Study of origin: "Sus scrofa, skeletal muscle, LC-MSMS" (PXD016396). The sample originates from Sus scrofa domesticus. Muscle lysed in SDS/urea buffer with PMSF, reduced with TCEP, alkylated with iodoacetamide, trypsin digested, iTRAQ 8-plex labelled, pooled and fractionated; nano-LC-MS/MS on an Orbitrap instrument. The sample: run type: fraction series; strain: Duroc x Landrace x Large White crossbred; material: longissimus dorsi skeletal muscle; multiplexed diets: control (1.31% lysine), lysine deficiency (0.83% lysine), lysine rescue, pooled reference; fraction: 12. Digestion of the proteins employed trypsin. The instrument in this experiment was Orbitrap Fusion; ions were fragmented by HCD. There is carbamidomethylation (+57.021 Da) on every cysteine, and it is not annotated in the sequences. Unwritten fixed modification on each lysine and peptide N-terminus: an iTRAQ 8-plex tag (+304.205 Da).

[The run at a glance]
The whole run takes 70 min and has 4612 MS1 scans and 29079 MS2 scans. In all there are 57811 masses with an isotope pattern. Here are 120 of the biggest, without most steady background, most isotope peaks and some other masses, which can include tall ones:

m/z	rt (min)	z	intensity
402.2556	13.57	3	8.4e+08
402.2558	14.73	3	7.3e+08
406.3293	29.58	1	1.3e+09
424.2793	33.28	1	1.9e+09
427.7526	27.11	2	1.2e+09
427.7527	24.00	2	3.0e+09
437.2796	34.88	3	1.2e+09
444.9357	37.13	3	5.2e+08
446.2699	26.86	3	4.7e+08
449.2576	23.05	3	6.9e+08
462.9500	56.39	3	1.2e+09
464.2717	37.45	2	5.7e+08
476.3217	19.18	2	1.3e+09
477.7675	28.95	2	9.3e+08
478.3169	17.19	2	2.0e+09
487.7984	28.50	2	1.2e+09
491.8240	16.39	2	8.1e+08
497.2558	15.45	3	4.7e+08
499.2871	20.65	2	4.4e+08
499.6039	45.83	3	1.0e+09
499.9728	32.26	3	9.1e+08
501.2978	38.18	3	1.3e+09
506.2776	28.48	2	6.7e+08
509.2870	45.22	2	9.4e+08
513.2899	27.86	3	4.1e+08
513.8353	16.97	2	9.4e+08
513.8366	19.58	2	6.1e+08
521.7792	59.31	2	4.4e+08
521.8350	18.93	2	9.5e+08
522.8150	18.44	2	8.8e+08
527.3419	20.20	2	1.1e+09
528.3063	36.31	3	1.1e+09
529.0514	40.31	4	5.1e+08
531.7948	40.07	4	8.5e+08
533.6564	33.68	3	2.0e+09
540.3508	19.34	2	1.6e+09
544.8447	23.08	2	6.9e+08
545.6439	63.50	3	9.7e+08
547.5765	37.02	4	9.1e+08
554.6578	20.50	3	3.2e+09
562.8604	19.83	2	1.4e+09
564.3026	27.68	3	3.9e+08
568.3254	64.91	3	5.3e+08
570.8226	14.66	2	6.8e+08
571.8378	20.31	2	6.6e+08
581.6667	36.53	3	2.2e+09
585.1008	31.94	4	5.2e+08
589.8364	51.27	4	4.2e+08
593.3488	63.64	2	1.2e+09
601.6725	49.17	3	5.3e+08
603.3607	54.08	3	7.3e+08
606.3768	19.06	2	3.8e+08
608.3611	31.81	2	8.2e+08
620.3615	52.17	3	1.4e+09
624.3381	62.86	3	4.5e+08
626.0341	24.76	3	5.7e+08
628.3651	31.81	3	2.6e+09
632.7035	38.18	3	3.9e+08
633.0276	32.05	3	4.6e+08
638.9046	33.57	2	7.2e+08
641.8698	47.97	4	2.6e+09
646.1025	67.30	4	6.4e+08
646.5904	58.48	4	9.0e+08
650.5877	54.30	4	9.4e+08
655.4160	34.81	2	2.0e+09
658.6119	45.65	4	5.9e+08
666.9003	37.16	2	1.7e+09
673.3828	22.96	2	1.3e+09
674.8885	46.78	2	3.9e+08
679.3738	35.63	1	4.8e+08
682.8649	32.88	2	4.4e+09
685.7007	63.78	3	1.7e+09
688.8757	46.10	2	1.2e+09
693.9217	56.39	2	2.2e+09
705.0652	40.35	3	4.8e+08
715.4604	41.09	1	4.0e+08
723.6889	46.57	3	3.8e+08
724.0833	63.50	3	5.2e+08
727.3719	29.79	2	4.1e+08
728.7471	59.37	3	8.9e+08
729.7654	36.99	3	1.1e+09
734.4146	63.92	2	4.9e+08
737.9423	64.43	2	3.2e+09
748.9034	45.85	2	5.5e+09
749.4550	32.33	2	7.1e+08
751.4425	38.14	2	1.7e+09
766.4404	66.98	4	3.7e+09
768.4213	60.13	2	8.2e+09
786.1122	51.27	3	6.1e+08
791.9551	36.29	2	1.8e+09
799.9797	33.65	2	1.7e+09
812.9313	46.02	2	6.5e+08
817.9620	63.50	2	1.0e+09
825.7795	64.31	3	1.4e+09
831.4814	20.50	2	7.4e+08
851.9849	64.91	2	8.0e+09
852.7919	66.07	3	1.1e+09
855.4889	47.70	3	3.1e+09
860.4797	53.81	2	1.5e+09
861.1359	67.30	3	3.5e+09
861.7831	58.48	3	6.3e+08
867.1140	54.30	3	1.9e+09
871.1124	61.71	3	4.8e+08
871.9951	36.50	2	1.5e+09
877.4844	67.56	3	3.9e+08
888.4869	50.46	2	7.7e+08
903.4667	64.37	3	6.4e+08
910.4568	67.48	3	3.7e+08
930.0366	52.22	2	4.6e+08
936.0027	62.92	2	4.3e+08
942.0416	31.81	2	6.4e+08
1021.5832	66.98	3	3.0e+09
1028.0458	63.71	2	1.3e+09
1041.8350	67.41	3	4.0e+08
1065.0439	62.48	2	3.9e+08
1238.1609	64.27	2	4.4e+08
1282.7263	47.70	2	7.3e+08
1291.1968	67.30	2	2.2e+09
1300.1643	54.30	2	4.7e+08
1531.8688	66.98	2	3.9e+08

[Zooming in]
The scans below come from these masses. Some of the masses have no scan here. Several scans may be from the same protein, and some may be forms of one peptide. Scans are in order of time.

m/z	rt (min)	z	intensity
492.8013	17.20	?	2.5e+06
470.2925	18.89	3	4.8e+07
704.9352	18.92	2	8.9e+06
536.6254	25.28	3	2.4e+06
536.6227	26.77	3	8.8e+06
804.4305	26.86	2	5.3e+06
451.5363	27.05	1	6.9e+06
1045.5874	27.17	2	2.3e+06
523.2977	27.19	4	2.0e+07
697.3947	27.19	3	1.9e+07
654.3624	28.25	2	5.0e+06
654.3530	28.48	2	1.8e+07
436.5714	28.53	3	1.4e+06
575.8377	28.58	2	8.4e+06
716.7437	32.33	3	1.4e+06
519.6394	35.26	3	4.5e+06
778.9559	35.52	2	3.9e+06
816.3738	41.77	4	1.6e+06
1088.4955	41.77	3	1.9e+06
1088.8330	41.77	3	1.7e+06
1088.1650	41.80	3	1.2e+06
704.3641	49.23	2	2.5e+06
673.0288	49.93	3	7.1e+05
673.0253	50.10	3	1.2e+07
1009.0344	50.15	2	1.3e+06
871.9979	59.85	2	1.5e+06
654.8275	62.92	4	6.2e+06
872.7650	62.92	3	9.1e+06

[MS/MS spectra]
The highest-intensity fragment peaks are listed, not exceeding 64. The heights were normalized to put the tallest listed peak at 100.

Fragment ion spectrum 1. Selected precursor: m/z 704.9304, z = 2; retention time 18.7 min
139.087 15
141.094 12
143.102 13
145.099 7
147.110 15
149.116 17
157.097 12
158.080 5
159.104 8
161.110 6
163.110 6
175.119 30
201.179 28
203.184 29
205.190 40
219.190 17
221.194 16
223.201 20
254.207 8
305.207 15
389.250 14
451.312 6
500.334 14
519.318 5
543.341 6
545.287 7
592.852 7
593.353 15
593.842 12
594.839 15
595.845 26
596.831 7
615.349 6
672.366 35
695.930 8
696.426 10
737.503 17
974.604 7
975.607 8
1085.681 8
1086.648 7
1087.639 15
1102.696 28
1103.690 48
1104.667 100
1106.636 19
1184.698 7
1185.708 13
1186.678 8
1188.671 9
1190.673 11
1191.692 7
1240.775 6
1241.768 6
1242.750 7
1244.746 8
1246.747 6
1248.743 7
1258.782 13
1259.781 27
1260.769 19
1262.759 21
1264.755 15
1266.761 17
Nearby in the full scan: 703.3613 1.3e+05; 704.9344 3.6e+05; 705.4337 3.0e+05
Best candidate: KGPETLR [high]
Protein: non-specific serine/threonine protein kinase (A0A8D1NFF7)
Labelled peaks:
175.119 → y1
389.250 → y3
615.349 → y5
672.366 → y6
695.930 → parent-H2O²⁺
696.426 → parent-NH3²⁺
737.503 → b1

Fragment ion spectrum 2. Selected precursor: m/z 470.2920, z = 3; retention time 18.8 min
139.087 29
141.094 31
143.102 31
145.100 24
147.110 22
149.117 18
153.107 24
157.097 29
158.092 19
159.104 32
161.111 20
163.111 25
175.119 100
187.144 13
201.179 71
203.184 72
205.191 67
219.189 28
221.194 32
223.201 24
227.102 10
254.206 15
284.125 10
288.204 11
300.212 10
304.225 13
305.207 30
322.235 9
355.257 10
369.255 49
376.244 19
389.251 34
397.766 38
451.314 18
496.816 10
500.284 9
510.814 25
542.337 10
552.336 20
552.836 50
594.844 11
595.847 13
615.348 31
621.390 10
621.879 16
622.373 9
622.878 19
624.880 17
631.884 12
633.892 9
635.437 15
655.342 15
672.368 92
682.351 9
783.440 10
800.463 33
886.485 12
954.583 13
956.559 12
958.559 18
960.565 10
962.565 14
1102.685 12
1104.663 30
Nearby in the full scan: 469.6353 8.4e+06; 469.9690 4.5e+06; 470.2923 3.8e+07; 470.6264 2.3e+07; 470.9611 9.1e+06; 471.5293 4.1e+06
Same neutral mass as scan 1, at another charge and at about the same time. Shared peaks include that scan's y1, y3, y5 and y6.
Best candidate: KGPETLR [high]
Protein: non-specific serine/threonine protein kinase (A0A8D1NFF7)
Labelled peaks:
158.092 → y1-NH3
175.119 → y1
284.125 → int. GPE
288.204 → y2
369.255 → b1²⁺
389.251 → y3
397.766 → b2²⁺
500.284 → y4-H2O
510.814 → b4²⁺
552.336 → b5-H2O²⁺
552.836 → b5-NH3²⁺
615.348 → y5
655.342 → y6-NH3
672.368 → y6
1104.663 → b5-NH3

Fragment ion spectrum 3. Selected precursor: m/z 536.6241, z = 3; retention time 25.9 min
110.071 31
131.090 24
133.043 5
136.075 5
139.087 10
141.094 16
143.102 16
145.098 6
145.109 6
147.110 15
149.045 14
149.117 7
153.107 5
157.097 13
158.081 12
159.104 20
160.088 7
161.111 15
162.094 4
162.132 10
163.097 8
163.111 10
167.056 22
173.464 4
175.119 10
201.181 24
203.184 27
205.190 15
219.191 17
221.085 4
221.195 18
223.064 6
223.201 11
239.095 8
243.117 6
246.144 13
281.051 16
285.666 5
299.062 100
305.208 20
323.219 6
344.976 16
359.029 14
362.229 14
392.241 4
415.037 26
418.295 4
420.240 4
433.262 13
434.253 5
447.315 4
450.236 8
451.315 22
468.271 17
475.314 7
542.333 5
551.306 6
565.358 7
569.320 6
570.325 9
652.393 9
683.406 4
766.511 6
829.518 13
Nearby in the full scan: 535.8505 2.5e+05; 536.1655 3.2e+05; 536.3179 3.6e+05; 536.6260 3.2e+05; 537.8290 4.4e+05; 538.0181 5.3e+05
Best candidate: YTCQVSNK [high]
Protein: non-specific serine/threonine protein kinase (A0A8D1NFF7)
Labelled peaks:
133.043 → imm. C(cam)
136.075 → imm. Y
305.208 → cleaved tag
451.315 → y1
468.271 → b1
551.306 → b2-H2O
565.358 → y2
569.320 → b2
652.393 → y3

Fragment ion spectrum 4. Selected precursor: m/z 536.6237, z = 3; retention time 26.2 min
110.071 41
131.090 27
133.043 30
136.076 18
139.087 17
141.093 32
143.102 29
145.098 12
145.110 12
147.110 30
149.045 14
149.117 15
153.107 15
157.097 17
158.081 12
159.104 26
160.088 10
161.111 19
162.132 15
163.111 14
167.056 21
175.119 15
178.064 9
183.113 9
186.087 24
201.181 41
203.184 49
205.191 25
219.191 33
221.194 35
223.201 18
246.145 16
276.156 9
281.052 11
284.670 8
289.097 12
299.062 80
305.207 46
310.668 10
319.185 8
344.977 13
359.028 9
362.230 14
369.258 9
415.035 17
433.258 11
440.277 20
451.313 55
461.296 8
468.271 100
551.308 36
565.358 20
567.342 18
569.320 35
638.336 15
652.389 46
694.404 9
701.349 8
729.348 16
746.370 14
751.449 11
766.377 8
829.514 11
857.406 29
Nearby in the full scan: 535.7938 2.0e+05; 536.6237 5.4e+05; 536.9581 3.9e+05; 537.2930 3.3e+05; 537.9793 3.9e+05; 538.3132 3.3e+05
Same precursor as scan 3 and at about the same time. The peaks in common include scan 3's b1, b2, y1, y2 and y3.
Best candidate: YTCQVSNK [very high]
Protein: non-specific serine/threonine protein kinase (A0A8D1NFF7)
Labelled peaks:
133.043 → imm. C(cam)
136.076 → imm. Y
440.277 → a1
451.313 → y1
468.271 → b1
551.308 → b2-H2O
565.358 → y2
569.320 → b2
652.389 → y3
701.349 → a3
729.348 → b3
751.449 → y4
857.406 → b4

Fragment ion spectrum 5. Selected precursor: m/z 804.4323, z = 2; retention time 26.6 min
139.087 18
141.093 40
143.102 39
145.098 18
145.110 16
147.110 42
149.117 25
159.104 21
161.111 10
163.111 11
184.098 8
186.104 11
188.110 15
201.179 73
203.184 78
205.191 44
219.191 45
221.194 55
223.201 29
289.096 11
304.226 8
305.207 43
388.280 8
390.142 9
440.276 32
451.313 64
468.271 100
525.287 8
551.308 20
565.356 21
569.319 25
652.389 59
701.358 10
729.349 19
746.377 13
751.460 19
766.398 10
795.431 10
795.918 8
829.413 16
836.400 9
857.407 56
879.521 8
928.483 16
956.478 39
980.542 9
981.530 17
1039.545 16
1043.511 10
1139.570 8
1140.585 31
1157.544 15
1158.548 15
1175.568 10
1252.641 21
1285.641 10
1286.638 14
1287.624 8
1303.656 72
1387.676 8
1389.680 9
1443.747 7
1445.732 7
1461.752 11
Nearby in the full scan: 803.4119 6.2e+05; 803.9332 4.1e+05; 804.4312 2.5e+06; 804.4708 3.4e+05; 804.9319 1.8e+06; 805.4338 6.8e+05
Same neutral mass as scan 3, at another charge. Shared peaks include that scan's b1, b2, y1, y2 and y3.
Best candidate: YTCQVSNK [very high]
Protein: non-specific serine/threonine protein kinase (A0A8D1NFF7)
Labelled peaks:
390.142 → int. TCQ
440.276 → a1
451.313 → y1
468.271 → b1
551.308 → b2-H2O
565.356 → y2
569.319 → b2
652.389 → y3
701.358 → a3
729.349 → b3
751.460 → y4
795.431 → parent-H2O²⁺
795.918 → parent-NH3²⁺
829.413 → a4
857.407 → b4
879.521 → y5
928.483 → a5
956.478 → b5
1039.545 → y6
1043.511 → b6
1140.585 → y7
1157.544 → b7
1158.548 → b7+i

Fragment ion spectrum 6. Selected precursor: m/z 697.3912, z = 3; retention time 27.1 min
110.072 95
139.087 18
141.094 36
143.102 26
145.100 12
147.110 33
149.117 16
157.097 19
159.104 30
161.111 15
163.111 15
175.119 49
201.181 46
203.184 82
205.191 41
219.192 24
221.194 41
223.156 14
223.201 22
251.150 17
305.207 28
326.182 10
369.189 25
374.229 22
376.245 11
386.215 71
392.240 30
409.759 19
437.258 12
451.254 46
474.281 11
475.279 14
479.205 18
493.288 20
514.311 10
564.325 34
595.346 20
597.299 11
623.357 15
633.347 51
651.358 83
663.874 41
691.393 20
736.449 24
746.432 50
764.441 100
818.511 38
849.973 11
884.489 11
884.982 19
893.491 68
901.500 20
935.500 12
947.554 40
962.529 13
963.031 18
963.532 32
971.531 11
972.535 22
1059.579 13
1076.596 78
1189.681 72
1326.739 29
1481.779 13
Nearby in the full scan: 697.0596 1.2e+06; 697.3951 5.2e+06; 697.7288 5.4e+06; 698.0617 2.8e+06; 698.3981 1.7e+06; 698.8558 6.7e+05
Best candidate: STASLHLEEKPNR [very high]
Protein: non-specific serine/threonine protein kinase (A0A8D1NFF7)
Labelled peaks:
110.072 → imm. H
175.119 → y1
223.156 → int. LH-CO
251.150 → int. LH
369.189 → y3-NH3
386.215 → y3
392.240 → b1
409.759 → y4²⁺
451.254 → b6²⁺
474.281 → y5²⁺
475.279 → b2-H2O
493.288 → b2
564.325 → b3
595.346 → y7²⁺
633.347 → b4-H2O
651.358 → b4
663.874 → y8²⁺
691.393 → parent-H2O³⁺
736.449 → a5
746.432 → b5-H2O
764.441 → b5
818.511 → y4
849.973 → y12²⁺
901.500 → b6
947.554 → y5
1059.579 → y6-NH3
1076.596 → y6
1189.681 → y7
1326.739 → y8

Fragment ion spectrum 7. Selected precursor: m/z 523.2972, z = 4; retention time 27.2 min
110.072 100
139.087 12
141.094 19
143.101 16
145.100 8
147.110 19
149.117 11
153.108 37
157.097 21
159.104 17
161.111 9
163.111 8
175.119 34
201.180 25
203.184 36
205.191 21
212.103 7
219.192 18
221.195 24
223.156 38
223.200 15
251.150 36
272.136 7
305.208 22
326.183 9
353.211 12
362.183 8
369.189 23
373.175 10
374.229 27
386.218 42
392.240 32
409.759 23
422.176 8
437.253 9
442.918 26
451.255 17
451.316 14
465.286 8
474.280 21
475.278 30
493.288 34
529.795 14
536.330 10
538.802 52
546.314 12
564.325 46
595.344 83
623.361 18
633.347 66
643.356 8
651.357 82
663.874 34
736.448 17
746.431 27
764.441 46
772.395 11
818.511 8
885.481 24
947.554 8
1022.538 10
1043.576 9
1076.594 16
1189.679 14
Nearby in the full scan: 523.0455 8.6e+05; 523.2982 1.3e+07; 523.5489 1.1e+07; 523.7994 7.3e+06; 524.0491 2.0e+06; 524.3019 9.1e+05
The same neutral mass as scan 6, at another charge and at about the same time. The peaks in common include that scan's y4, y4²⁺, y5, y5²⁺, y6, y7, y7²⁺ and y8²⁺.
Best candidate: STASLHLEEKPNR [very high]
Protein: non-specific serine/threonine protein kinase (A0A8D1NFF7)
Labelled peaks:
110.072 → imm. H
175.119 → y1
212.103 → int. PN
223.156 → int. LH-CO
251.150 → int. LH
272.136 → y2-NH3
369.189 → y3-NH3
386.218 → y3
392.240 → b1
409.759 → y4²⁺
442.918 → y8³⁺
451.255 → b6²⁺
474.280 → y5²⁺
475.278 → b2-H2O
493.288 → b2
529.795 → y6-H2O²⁺
536.330 → a3
538.802 → y6²⁺
546.314 → b3-H2O
564.325 → b3
595.344 → y7²⁺
623.361 → a4
633.347 → b4-H2O
651.357 → b4
663.874 → y8²⁺
736.448 → a5
746.431 → b5-H2O
764.441 → b5
818.511 → y4
947.554 → y5
1076.594 → y6
1189.679 → y7

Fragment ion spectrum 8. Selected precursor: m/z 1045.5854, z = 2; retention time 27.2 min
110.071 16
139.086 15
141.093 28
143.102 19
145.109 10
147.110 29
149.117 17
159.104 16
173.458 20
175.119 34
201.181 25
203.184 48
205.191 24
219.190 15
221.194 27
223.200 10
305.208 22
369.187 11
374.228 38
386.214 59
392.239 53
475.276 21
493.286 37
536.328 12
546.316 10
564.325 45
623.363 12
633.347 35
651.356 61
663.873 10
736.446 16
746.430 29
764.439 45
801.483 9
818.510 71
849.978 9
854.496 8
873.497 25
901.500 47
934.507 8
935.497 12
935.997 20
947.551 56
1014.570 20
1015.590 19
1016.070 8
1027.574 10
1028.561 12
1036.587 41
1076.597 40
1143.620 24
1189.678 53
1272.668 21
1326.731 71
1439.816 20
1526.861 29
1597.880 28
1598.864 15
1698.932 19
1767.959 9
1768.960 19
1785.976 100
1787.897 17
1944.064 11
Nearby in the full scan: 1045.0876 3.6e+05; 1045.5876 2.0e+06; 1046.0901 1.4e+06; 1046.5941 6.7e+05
The same neutral mass as scan 7, at another charge and at about the same time. Recurring here: that scan's b5, y1, y3, y4, y5, y6, y7 and y8²⁺.
Best candidate: STASLHLEEKPNR [very high]
Protein: non-specific serine/threonine protein kinase (A0A8D1NFF7)
Labelled peaks:
110.071 → imm. H
175.119 → y1
305.208 → cleaved tag
369.187 → y3-NH3
386.214 → y3
392.239 → b1
475.276 → b2-H2O
493.286 → b2
536.328 → a3
546.316 → b3-H2O
564.325 → b3
623.363 → a4
633.347 → b4-H2O
651.356 → b4
663.873 → y8²⁺
736.446 → a5
746.430 → b5-H2O
764.439 → b5
801.483 → y4-NH3
818.510 → y4
849.978 → y12²⁺
873.497 → a6
901.500 → b6
947.551 → y5
1014.570 → b7
1036.587 → parent-H2O²⁺
1076.597 → y6
1143.620 → b8
1189.678 → y7
1272.668 → b9
1326.731 → y8
1439.816 → y9
1526.861 → y10
1597.880 → y11
1698.932 → y12

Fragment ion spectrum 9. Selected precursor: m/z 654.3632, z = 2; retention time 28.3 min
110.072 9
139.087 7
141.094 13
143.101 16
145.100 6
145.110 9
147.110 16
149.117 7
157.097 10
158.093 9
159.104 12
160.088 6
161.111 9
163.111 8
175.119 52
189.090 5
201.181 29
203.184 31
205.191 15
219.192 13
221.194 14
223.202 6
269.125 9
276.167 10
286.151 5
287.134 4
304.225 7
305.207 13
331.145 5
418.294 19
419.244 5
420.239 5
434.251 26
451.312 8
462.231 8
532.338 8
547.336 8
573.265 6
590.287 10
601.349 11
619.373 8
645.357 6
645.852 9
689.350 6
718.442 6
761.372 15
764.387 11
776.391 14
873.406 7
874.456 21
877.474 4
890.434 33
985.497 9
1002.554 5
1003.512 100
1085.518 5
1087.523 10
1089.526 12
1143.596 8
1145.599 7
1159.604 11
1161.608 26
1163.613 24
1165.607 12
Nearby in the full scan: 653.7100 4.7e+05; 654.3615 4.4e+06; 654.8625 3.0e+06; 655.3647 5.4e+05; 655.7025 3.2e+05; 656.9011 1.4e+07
Best candidate: LNSVQSAER [high]
Labelled peaks:
158.093 → y1-NH3
175.119 → y1
286.151 → y2-H2O
287.134 → y2-NH3
418.294 → b1
462.231 → y4
532.338 → b2
573.265 → y5-NH3
590.287 → y5
619.373 → b3
645.357 → parent-H2O²⁺
645.852 → parent-NH3²⁺
689.350 → y6
718.442 → b4
776.391 → y7
873.406 → y8-NH3
890.434 → y8
Probable second peptide in the scan: EICGIQQR/2 at m/z 654.36, with b2 547.336, y6 761.372, b4 764.387, y7 874.456, b5 877.474

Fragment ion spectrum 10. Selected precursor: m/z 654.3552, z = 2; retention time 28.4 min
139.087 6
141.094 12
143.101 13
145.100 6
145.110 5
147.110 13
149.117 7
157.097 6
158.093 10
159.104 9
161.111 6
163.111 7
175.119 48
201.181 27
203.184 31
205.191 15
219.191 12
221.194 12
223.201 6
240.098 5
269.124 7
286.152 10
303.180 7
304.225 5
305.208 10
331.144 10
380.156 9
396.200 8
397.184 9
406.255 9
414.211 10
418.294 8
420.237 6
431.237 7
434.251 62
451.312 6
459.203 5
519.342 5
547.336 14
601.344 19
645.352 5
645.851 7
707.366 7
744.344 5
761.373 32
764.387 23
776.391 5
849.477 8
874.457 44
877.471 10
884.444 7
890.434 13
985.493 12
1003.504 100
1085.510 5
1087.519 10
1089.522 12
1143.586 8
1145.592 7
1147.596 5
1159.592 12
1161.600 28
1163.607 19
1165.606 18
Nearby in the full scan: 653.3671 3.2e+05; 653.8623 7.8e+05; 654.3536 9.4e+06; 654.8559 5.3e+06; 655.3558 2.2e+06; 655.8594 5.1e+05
Best candidate: EICGIQQR [very high]
Protein: non-specific serine/threonine protein kinase (A0A8D1NFF7)
Labelled peaks:
158.093 → y1-NH3
175.119 → y1
286.152 → y2-NH3
303.180 → y2
331.144 → int. ICG
406.255 → a1
414.211 → y3-NH3
431.237 → y3
434.251 → b1
459.203 → int. CGIQ
519.342 → a2
547.336 → b2
601.344 → y5
645.352 → parent-H2O²⁺
645.851 → parent-NH3²⁺
707.366 → b3
744.344 → y6-NH3
761.373 → y6
764.387 → b4
849.477 → a5
874.457 → y7
877.471 → b5

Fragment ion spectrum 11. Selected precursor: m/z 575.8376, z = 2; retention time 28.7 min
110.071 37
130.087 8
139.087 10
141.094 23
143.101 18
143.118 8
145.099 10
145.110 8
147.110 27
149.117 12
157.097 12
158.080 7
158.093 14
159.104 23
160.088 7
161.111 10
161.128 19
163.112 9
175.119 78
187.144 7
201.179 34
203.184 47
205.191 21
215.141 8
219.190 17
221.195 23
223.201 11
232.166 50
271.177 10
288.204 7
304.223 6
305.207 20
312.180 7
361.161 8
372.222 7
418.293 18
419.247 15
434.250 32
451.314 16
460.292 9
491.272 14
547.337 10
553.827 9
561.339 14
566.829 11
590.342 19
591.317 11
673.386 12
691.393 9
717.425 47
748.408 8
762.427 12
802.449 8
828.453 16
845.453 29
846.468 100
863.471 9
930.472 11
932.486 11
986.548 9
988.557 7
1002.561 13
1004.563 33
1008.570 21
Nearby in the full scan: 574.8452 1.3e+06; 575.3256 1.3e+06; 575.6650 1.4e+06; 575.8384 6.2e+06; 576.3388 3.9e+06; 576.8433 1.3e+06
Best candidate: EGVTATLR [very high]
Protein: non-specific serine/threonine protein kinase (A0A8D1NFF7)
Labelled peaks:
158.093 → y1-NH3
175.119 → y1
271.177 → y2-NH3
288.204 → y2
372.222 → y3-NH3
434.250 → b1
460.292 → y4
491.272 → b2
561.339 → y5
566.829 → parent-H2O²⁺
590.342 → b3
673.386 → b4-H2O
691.393 → b4
717.425 → y7
762.427 → b5
845.453 → b6-H2O
863.471 → b6

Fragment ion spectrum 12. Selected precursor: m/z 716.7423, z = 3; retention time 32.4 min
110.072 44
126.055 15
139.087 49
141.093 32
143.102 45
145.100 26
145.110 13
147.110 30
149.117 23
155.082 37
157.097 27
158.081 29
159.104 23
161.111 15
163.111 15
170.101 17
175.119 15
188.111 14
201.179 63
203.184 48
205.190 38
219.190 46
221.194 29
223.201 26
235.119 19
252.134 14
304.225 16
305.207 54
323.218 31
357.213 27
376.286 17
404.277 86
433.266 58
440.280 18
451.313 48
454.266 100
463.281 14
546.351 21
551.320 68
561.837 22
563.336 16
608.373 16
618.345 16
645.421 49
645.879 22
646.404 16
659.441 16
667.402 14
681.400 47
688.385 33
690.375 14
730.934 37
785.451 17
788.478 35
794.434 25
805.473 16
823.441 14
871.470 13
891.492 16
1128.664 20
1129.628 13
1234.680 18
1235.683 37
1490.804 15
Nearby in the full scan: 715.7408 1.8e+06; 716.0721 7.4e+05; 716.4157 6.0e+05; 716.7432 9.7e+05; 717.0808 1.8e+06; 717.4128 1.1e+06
Best candidate: QQEKPAAVHPPPGAL [very high]
Protein: non-specific serine/threonine protein kinase (A0A8D1NFF7)
Labelled peaks:
110.072 → imm. H
252.134 → int. PPG
357.213 → y4
433.266 → b1
454.266 → y5
551.320 → y6
561.837 → b4²⁺
645.879 → b6²⁺
681.400 → b7²⁺
688.385 → y7
690.375 → b3
730.934 → b8²⁺
785.451 → y13-H2O²⁺

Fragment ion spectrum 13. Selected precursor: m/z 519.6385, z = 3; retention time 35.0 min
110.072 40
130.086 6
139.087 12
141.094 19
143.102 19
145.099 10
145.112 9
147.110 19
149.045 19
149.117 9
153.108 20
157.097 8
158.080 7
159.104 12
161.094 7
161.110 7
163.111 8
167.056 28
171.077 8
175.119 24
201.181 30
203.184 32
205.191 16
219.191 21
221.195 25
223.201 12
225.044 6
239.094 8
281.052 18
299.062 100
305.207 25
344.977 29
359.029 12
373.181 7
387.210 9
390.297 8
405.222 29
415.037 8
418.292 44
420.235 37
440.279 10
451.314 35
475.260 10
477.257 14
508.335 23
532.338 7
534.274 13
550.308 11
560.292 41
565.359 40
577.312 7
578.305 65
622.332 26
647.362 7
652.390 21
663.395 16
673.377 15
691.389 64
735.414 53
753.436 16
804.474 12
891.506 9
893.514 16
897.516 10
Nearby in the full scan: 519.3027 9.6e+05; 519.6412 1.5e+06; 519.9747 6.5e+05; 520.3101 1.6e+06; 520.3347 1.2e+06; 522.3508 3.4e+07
Best candidate: DGTLLTSGGK [very high]
Protein: non-specific serine/threonine protein kinase (A0A8D1NFF7)
Labelled peaks:
420.235 → b1
451.314 → y1
477.257 → b2
508.335 → y2
550.308 → a3
560.292 → b3-H2O
565.359 → y3
578.305 → b3
652.390 → y4
663.395 → a4
673.377 → b4-H2O
691.389 → b4
753.436 → y5
804.474 → b5

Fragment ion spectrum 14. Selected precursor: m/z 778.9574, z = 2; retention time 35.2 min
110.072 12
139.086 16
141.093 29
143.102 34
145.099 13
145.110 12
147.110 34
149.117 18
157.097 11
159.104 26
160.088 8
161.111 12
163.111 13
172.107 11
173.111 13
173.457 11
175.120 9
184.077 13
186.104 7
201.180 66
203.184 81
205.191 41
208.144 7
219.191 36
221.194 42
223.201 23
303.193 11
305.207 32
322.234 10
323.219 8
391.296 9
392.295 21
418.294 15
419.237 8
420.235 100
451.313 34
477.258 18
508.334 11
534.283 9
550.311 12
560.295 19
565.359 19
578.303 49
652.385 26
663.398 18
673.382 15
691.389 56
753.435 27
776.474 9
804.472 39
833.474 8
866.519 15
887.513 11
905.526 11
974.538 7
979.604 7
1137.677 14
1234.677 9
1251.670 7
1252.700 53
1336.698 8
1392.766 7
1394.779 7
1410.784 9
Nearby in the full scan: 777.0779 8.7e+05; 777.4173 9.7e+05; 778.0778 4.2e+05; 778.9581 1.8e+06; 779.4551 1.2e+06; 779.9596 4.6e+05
Same neutral mass as scan 13, at another charge and at about the same time. Recurring here: scan 13's b3, b4, b5, y1, y2, y3, y4 and y5.
Best candidate: DGTLLTSGGK [very high]
Protein: non-specific serine/threonine protein kinase (A0A8D1NFF7)
Labelled peaks:
420.235 → b1
451.313 → y1
477.258 → b2
508.334 → y2
550.311 → a3
560.295 → b3-H2O
565.359 → y3
578.303 → b3
652.385 → y4
663.398 → a4
673.382 → b4-H2O
691.389 → b4
753.435 → y5
776.474 → a5
804.472 → b5
866.519 → y6
887.513 → b6-H2O
905.526 → b6
974.538 → b7-H2O
979.604 → y7
1137.677 → y9

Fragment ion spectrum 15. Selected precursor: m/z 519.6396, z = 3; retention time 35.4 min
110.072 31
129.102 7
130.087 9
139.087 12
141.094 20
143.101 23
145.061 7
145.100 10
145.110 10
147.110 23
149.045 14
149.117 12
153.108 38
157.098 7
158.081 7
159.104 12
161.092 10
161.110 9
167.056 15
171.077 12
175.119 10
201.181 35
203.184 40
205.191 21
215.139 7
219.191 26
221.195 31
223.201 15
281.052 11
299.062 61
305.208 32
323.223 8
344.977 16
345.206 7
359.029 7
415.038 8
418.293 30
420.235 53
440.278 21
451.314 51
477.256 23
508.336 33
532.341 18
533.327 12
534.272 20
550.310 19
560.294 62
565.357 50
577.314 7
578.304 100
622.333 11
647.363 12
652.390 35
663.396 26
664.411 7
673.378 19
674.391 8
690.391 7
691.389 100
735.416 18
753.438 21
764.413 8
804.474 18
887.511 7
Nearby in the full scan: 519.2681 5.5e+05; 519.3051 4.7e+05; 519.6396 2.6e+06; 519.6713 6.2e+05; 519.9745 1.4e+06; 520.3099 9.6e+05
Same neutral mass as scan 14, at another charge and at about the same time. The peaks in common include that scan's b3, b4, b5, y1, y2, y3, y4 and y5.
Best candidate: DGTLLTSGGK [very high]
Protein: non-specific serine/threonine protein kinase (A0A8D1NFF7)
Labelled peaks:
145.061 → int. SG
215.139 → int. TL
305.208 → cleaved tag
420.235 → b1
451.314 → y1
477.256 → b2
508.336 → y2
550.310 → a3
560.294 → b3-H2O
565.357 → y3
578.304 → b3
652.390 → y4
663.396 → a4
673.378 → b4-H2O
691.389 → b4
735.416 → y5-H2O
753.438 → y5
804.474 → b5
887.511 → b6-H2O

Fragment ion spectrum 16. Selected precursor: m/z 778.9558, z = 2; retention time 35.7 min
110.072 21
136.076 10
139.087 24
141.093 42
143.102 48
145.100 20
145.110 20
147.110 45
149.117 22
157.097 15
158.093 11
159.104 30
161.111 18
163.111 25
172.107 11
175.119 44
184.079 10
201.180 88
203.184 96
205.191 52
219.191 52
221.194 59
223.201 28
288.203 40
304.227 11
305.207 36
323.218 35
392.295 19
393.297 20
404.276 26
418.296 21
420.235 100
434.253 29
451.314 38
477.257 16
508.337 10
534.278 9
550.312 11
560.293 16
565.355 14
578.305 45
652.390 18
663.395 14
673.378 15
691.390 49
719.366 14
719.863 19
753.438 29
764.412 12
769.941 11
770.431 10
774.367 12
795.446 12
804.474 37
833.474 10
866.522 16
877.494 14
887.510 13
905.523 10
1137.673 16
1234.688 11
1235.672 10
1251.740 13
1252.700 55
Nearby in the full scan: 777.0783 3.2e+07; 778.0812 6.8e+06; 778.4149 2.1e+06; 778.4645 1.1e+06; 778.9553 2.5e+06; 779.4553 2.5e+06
Same neutral mass as scan 15, at another charge and at about the same time. Shared peaks include scan 15's b3, b4, b5, y1, y2, y3, y4 and y5.
Best candidate: DGTLLTSGGK [very high]
Protein: non-specific serine/threonine protein kinase (A0A8D1NFF7)
Labelled peaks:
420.235 → b1
451.314 → y1
477.257 → b2
508.337 → y2
550.312 → a3
560.293 → b3-H2O
565.355 → y3
578.305 → b3
652.390 → y4
663.395 → a4
673.378 → b4-H2O
691.390 → b4
753.438 → y5
804.474 → b5
866.522 → y6
887.510 → b6-H2O
905.523 → b6
1137.673 → y9

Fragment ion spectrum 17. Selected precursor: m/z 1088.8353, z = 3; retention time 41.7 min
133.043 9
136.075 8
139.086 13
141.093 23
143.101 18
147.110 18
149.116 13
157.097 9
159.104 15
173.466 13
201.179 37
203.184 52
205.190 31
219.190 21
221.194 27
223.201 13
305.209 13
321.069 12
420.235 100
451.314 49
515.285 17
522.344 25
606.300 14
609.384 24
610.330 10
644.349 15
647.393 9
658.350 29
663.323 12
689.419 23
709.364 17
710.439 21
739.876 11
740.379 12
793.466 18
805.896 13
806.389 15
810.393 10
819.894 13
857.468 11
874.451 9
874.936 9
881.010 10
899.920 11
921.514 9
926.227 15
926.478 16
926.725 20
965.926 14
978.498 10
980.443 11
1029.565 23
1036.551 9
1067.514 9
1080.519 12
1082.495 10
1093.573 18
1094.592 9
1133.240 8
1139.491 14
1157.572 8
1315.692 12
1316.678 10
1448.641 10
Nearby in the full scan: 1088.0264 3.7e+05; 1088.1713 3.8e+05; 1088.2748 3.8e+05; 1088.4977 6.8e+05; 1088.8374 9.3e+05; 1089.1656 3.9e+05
Best candidate: DLRPQDTGQYCCCFGDQM(+15.99)TSAK selected as M+2 [very high]
Protein: non-specific serine/threonine protein kinase (A0A8D1NFF7)
Labelled peaks:
133.043 → imm. C(cam)
136.075 → imm. Y
420.235 → b1
451.314 → y1
515.285 → b6²⁺
609.384 → y3
658.350 → b9²⁺
689.419 → b3
710.439 → y4
739.876 → b10²⁺
740.379 → b10²⁺+i
793.466 → y5-CH4SO
819.894 → b11²⁺
857.468 → y5
899.920 → b12²⁺
1029.565 → b6
1036.551 → y7-CH4SO
1082.495 → parent-NH3³⁺
1093.573 → y8-CH4SO
1139.491 → b16²⁺
1157.572 → y8
1315.692 → b9

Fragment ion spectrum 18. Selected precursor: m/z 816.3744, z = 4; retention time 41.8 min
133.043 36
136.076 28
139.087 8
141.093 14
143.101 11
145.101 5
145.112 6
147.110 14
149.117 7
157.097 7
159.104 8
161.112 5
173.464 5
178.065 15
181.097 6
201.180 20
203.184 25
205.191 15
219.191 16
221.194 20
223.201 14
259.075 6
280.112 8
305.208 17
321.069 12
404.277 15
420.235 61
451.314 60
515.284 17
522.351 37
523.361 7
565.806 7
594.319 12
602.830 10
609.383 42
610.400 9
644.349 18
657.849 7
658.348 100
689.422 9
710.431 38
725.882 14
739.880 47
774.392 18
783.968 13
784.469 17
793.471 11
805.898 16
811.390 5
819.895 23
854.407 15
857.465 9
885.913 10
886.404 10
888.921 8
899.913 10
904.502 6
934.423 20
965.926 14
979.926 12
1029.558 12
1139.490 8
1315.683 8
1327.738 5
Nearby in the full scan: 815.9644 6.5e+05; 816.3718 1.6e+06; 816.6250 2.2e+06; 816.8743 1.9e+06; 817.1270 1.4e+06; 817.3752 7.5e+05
Best candidate: DLRPQDTGQYCCCFGDQM(+15.99)TSAK [very high]
Protein: non-specific serine/threonine protein kinase (A0A8D1NFF7)
Labelled peaks:
133.043 → imm. C(cam)
136.076 → imm. Y
321.069 → int. CC
420.235 → b1
451.314 → y1
515.284 → b6²⁺
522.351 → y2
565.806 → b7²⁺
594.319 → b8²⁺
609.383 → y3
658.348 → b9²⁺
689.422 → b3
710.431 → y4
739.880 → b10²⁺
793.471 → y5-CH4SO
811.390 → b11-NH3²⁺
819.895 → b11²⁺
857.465 → y5
899.913 → b12²⁺
979.926 → b13²⁺
1029.558 → b6
1139.490 → b16²⁺
1315.683 → b9

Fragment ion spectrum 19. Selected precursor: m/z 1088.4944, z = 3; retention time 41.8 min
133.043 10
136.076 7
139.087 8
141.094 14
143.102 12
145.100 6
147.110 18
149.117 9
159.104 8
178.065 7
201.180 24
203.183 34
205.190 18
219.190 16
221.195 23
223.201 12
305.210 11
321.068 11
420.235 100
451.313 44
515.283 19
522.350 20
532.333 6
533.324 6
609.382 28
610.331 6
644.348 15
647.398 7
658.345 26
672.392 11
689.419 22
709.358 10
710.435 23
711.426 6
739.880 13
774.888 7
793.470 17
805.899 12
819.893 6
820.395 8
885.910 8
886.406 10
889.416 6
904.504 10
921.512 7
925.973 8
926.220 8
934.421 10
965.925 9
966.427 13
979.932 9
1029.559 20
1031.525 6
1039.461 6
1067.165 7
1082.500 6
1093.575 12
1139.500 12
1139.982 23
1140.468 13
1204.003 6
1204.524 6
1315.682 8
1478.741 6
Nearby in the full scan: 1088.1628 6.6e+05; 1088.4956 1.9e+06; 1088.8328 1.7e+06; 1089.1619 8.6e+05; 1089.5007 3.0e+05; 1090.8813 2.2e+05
Best candidate: DLRPQDTGQYCCCFGDQM(+15.99)TSAK selected as M+1 [moderate]; DLRPQDTGQYCCCFGDQ(+0.98)M(+15.99)TSAK [very low]
A deamidated peptide is hard to tell from a heavier isotope of the unmodified one.
Protein: non-specific serine/threonine protein kinase (A0A8D1NFF7)
Labelled peaks (first sequence):
133.043 → imm. C(cam)
136.076 → imm. Y
305.210 → cleaved tag
321.068 → int. CC
420.235 → b1
451.313 → y1
515.283 → b6²⁺
522.350 → y2
533.324 → b2
609.382 → y3
658.345 → b9²⁺
672.392 → b3-NH3
689.419 → b3
710.435 → y4
739.880 → b10²⁺
793.470 → y5-CH4SO
819.893 → b11²⁺
820.395 → b11²⁺+i
979.932 → b13²⁺
1029.559 → b6
1082.500 → parent-NH3³⁺
1093.575 → y8-CH4SO
1139.500 → b16²⁺
1315.682 → b9
1478.741 → b10

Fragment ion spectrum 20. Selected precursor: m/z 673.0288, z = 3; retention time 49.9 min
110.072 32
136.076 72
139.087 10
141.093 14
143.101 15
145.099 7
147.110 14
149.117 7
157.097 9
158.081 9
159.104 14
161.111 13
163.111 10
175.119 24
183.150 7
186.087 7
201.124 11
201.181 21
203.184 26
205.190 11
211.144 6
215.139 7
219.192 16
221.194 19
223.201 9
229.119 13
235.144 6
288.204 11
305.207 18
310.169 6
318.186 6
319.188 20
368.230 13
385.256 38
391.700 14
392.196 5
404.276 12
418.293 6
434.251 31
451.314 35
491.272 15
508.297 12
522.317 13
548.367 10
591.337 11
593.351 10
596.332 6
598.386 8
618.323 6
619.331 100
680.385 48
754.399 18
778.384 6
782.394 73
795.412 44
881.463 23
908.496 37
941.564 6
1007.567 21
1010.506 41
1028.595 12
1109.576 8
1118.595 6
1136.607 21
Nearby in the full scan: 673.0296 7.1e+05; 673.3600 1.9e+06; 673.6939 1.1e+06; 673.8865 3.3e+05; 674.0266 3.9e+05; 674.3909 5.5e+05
Best candidate: EGQYVEVLDSAHPLR [very high]
Protein: non-specific serine/threonine protein kinase (A0A8D1NFF7)
Labelled peaks:
110.072 → imm. H
136.076 → imm. Y
175.119 → y1
183.150 → int. PL-CO
186.087 → int. GQ
201.124 → int. VE-CO
211.144 → int. PL
229.119 → int. VE
288.204 → y2
368.230 → y3-NH3
385.256 → y3
434.251 → b1
491.272 → b2
522.317 → y4
591.337 → a3
593.351 → y5
619.331 → b3
680.385 → y6
754.399 → a4
778.384 → y7-NH3
782.394 → b4
795.412 → y7
881.463 → b5
908.496 → y8
1007.567 → y9
1010.506 → b6
1109.576 → b7
1118.595 → y10-H2O
1136.607 → y10

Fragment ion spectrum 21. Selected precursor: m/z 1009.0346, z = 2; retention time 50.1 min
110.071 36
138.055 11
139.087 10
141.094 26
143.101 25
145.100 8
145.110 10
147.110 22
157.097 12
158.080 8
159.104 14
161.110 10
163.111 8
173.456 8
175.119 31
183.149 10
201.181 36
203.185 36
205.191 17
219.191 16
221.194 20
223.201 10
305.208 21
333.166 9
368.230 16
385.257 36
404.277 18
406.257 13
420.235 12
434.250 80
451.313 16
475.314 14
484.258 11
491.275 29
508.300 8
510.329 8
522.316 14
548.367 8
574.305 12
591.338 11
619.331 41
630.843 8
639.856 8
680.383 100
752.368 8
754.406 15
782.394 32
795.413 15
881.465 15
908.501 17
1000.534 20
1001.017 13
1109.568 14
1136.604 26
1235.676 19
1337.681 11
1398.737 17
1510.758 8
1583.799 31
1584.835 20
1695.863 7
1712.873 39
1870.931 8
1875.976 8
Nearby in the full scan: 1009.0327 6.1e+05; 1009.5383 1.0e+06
The same neutral mass as scan 20, in a different charge state and at about the same time. Recurring here: scan 20's b7, y1, y3, y4, y6, y7, y8 and y10.
Best candidate: EGQYVEVLDSAHPLR [very high]
Protein: non-specific serine/threonine protein kinase (A0A8D1NFF7)
Labelled peaks:
110.071 → imm. H
175.119 → y1
368.230 → y3-NH3
385.257 → y3
406.257 → a1
434.250 → b1
491.275 → b2
522.316 → y4
591.338 → a3
619.331 → b3
680.383 → y6
754.406 → a4
782.394 → b4
795.413 → y7
881.465 → b5
908.501 → y8
1000.534 → parent-NH3²⁺
1109.568 → b7
1136.604 → y10
1235.676 → y11
1337.681 → b9
1398.737 → y12
1583.799 → y14
1712.873 → b13-NH3

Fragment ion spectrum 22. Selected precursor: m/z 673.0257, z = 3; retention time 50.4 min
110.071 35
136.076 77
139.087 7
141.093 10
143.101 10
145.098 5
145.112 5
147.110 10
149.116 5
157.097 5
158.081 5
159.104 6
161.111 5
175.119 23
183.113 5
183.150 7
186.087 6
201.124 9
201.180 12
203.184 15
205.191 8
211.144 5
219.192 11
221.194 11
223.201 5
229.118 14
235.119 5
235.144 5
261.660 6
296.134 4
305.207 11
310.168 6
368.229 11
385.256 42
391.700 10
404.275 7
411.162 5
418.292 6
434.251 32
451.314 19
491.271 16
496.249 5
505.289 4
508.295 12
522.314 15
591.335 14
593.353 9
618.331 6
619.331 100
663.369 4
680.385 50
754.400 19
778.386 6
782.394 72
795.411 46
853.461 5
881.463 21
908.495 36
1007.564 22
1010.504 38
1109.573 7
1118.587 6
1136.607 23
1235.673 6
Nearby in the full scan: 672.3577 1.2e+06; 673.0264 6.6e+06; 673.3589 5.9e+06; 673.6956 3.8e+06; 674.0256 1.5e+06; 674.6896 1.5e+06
The same neutral mass as scan 21, in a different charge state and at about the same time. The peaks in common include that scan's y1, y3, y4, y6, y7, y8, y10 and y11.
Best candidate: EGQYVEVLDSAHPLR [very high]
Protein: non-specific serine/threonine protein kinase (A0A8D1NFF7)
Labelled peaks:
110.071 → imm. H
136.076 → imm. Y
175.119 → y1
183.150 → int. PL-CO
186.087 → int. GQ
201.124 → int. VE-CO
211.144 → int. PL
229.118 → int. VE
235.119 → int. HP
261.660 → y4²⁺
296.134 → int. SAH
368.229 → y3-NH3
385.256 → y3
411.162 → int. DSAH
434.251 → b1
491.271 → b2
505.289 → y4-NH3
522.314 → y4
591.335 → a3
593.353 → y5
618.331 → y11²⁺
619.331 → b3
680.385 → y6
754.400 → a4
778.386 → y7-NH3
782.394 → b4
795.411 → y7
881.463 → b5
908.495 → y8
1007.564 → y9
1010.504 → b6
1109.573 → b7
1118.587 → y10-H2O
1136.607 → y10
1235.673 → y11

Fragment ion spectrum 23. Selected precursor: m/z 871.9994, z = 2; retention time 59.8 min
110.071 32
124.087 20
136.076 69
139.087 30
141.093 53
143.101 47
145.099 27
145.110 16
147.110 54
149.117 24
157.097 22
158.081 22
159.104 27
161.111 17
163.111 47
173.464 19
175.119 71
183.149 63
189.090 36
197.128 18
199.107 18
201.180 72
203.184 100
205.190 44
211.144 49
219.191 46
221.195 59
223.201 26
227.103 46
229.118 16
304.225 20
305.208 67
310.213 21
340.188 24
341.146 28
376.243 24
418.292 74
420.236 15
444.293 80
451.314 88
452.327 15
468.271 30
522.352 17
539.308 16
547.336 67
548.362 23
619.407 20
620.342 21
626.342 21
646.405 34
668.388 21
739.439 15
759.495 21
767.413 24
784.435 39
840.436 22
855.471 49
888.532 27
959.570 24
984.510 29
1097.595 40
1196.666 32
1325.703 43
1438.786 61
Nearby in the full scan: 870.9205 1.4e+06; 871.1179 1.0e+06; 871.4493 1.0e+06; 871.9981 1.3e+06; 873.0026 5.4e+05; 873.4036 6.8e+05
Best candidate: LEVLEAPQDVAVR [very high]
Protein: non-specific serine/threonine protein kinase (A0A8D1NFF7)
Labelled peaks:
175.119 → y1
341.146 → int. PQD
418.292 → b1
444.293 → y4
547.336 → b2
646.405 → b3
759.495 → b4
767.413 → y7-NH3
784.435 → y7
855.471 → y8
888.532 → b5
959.570 → b6
984.510 → y9
1097.595 → y10
1196.666 → y11
1325.703 → y12

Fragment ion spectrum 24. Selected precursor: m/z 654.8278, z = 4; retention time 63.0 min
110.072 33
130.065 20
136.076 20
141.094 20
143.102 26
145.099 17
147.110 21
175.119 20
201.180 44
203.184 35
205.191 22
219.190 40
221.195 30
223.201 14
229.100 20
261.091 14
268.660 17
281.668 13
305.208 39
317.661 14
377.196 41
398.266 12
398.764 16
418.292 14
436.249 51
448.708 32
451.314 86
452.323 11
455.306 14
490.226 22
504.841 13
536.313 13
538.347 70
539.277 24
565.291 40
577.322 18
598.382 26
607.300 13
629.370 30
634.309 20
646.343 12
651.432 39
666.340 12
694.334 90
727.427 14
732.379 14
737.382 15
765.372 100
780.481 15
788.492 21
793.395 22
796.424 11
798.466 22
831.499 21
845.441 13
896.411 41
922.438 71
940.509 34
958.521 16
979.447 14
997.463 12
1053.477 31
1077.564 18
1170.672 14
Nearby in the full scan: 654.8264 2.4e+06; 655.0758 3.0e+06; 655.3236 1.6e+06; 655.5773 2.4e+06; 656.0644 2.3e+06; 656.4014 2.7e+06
Best candidate: MEEAMEGATATLHCELSK [very high]
Protein: non-specific serine/threonine protein kinase (A0A8D1NFF7)
Labelled peaks:
110.072 → imm. H
436.249 → b1
451.314 → y1
538.347 → y2
539.277 → y6²⁺
565.291 → b2
646.343 → y8²⁺
651.432 → y3
666.340 → a3
694.334 → b3
732.379 → y10²⁺
765.372 → b4
780.481 → y4
796.424 → y12²⁺
896.411 → b5
940.509 → y5
1077.564 → y6

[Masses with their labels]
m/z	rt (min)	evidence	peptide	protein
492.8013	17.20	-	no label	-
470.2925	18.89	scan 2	KGPETLR	non-specific serine/threonine protein kinase (A0A8D1NFF7)
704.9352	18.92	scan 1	KGPETLR	non-specific serine/threonine protein kinase (A0A8D1NFF7)
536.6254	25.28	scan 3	YTCQVSNK	non-specific serine/threonine protein kinase (A0A8D1NFF7)
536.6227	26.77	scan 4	YTCQVSNK	non-specific serine/threonine protein kinase (A0A8D1NFF7)
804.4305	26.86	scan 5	YTCQVSNK	non-specific serine/threonine protein kinase (A0A8D1NFF7)
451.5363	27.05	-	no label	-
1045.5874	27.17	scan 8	STASLHLEEKPNR	non-specific serine/threonine protein kinase (A0A8D1NFF7)
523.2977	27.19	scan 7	STASLHLEEKPNR	non-specific serine/threonine protein kinase (A0A8D1NFF7)
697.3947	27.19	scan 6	STASLHLEEKPNR	non-specific serine/threonine protein kinase (A0A8D1NFF7)
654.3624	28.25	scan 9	LNSVQSAER	-
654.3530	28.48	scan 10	EICGIQQR	non-specific serine/threonine protein kinase (A0A8D1NFF7)
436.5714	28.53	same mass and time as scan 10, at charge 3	EICGIQQR	non-specific serine/threonine protein kinase (A0A8D1NFF7)
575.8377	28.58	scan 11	EGVTATLR	non-specific serine/threonine protein kinase (A0A8D1NFF7)
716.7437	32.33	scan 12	QQEKPAAVHPPPGAL	non-specific serine/threonine protein kinase (A0A8D1NFF7)
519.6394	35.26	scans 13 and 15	DGTLLTSGGK	non-specific serine/threonine protein kinase (A0A8D1NFF7)
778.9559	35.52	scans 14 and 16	DGTLLTSGGK	non-specific serine/threonine protein kinase (A0A8D1NFF7)
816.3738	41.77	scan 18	DLRPQDTGQYCCCFGDQM(+15.99)TSAK	non-specific serine/threonine protein kinase (A0A8D1NFF7)
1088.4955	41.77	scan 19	DLRPQDTGQYCCCFGDQM(+15.99)TSAK selected as M+1 (uncertain)	non-specific serine/threonine protein kinase (A0A8D1NFF7)
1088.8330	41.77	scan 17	DLRPQDTGQYCCCFGDQM(+15.99)TSAK selected as M+2	non-specific serine/threonine protein kinase (A0A8D1NFF7)
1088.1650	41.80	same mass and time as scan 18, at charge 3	DLRPQDTGQYCCCFGDQM(+15.99)TSAK	non-specific serine/threonine protein kinase (A0A8D1NFF7)
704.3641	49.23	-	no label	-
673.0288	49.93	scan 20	EGQYVEVLDSAHPLR	non-specific serine/threonine protein kinase (A0A8D1NFF7)
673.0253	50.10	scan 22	EGQYVEVLDSAHPLR	non-specific serine/threonine protein kinase (A0A8D1NFF7)
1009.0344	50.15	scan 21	EGQYVEVLDSAHPLR	non-specific serine/threonine protein kinase (A0A8D1NFF7)
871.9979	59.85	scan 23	LEVLEAPQDVAVR	non-specific serine/threonine protein kinase (A0A8D1NFF7)
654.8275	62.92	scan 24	MEEAMEGATATLHCELSK	non-specific serine/threonine protein kinase (A0A8D1NFF7)
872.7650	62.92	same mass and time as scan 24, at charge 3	MEEAMEGATATLHCELSK	non-specific serine/threonine protein kinase (A0A8D1NFF7)

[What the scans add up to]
- Scans 1, 2, 3, 4, 5, 6, 7, 8, 10, 11, 12, 13, 14, 15, 16, 17, 18, 19, 20, 21, 22, 23 and 24: 11 peptides of non-specific serine/threonine protein kinase (A0A8D1NFF7). These scans cover residues 3232-3244, 3572-3593, 3614-3621, 3634-3640, 4325-4342, 5008-5020, 5419-5433, 5540-5547, 6180-6194, 6545-6552 and 6691-6700 of its 7155 residues.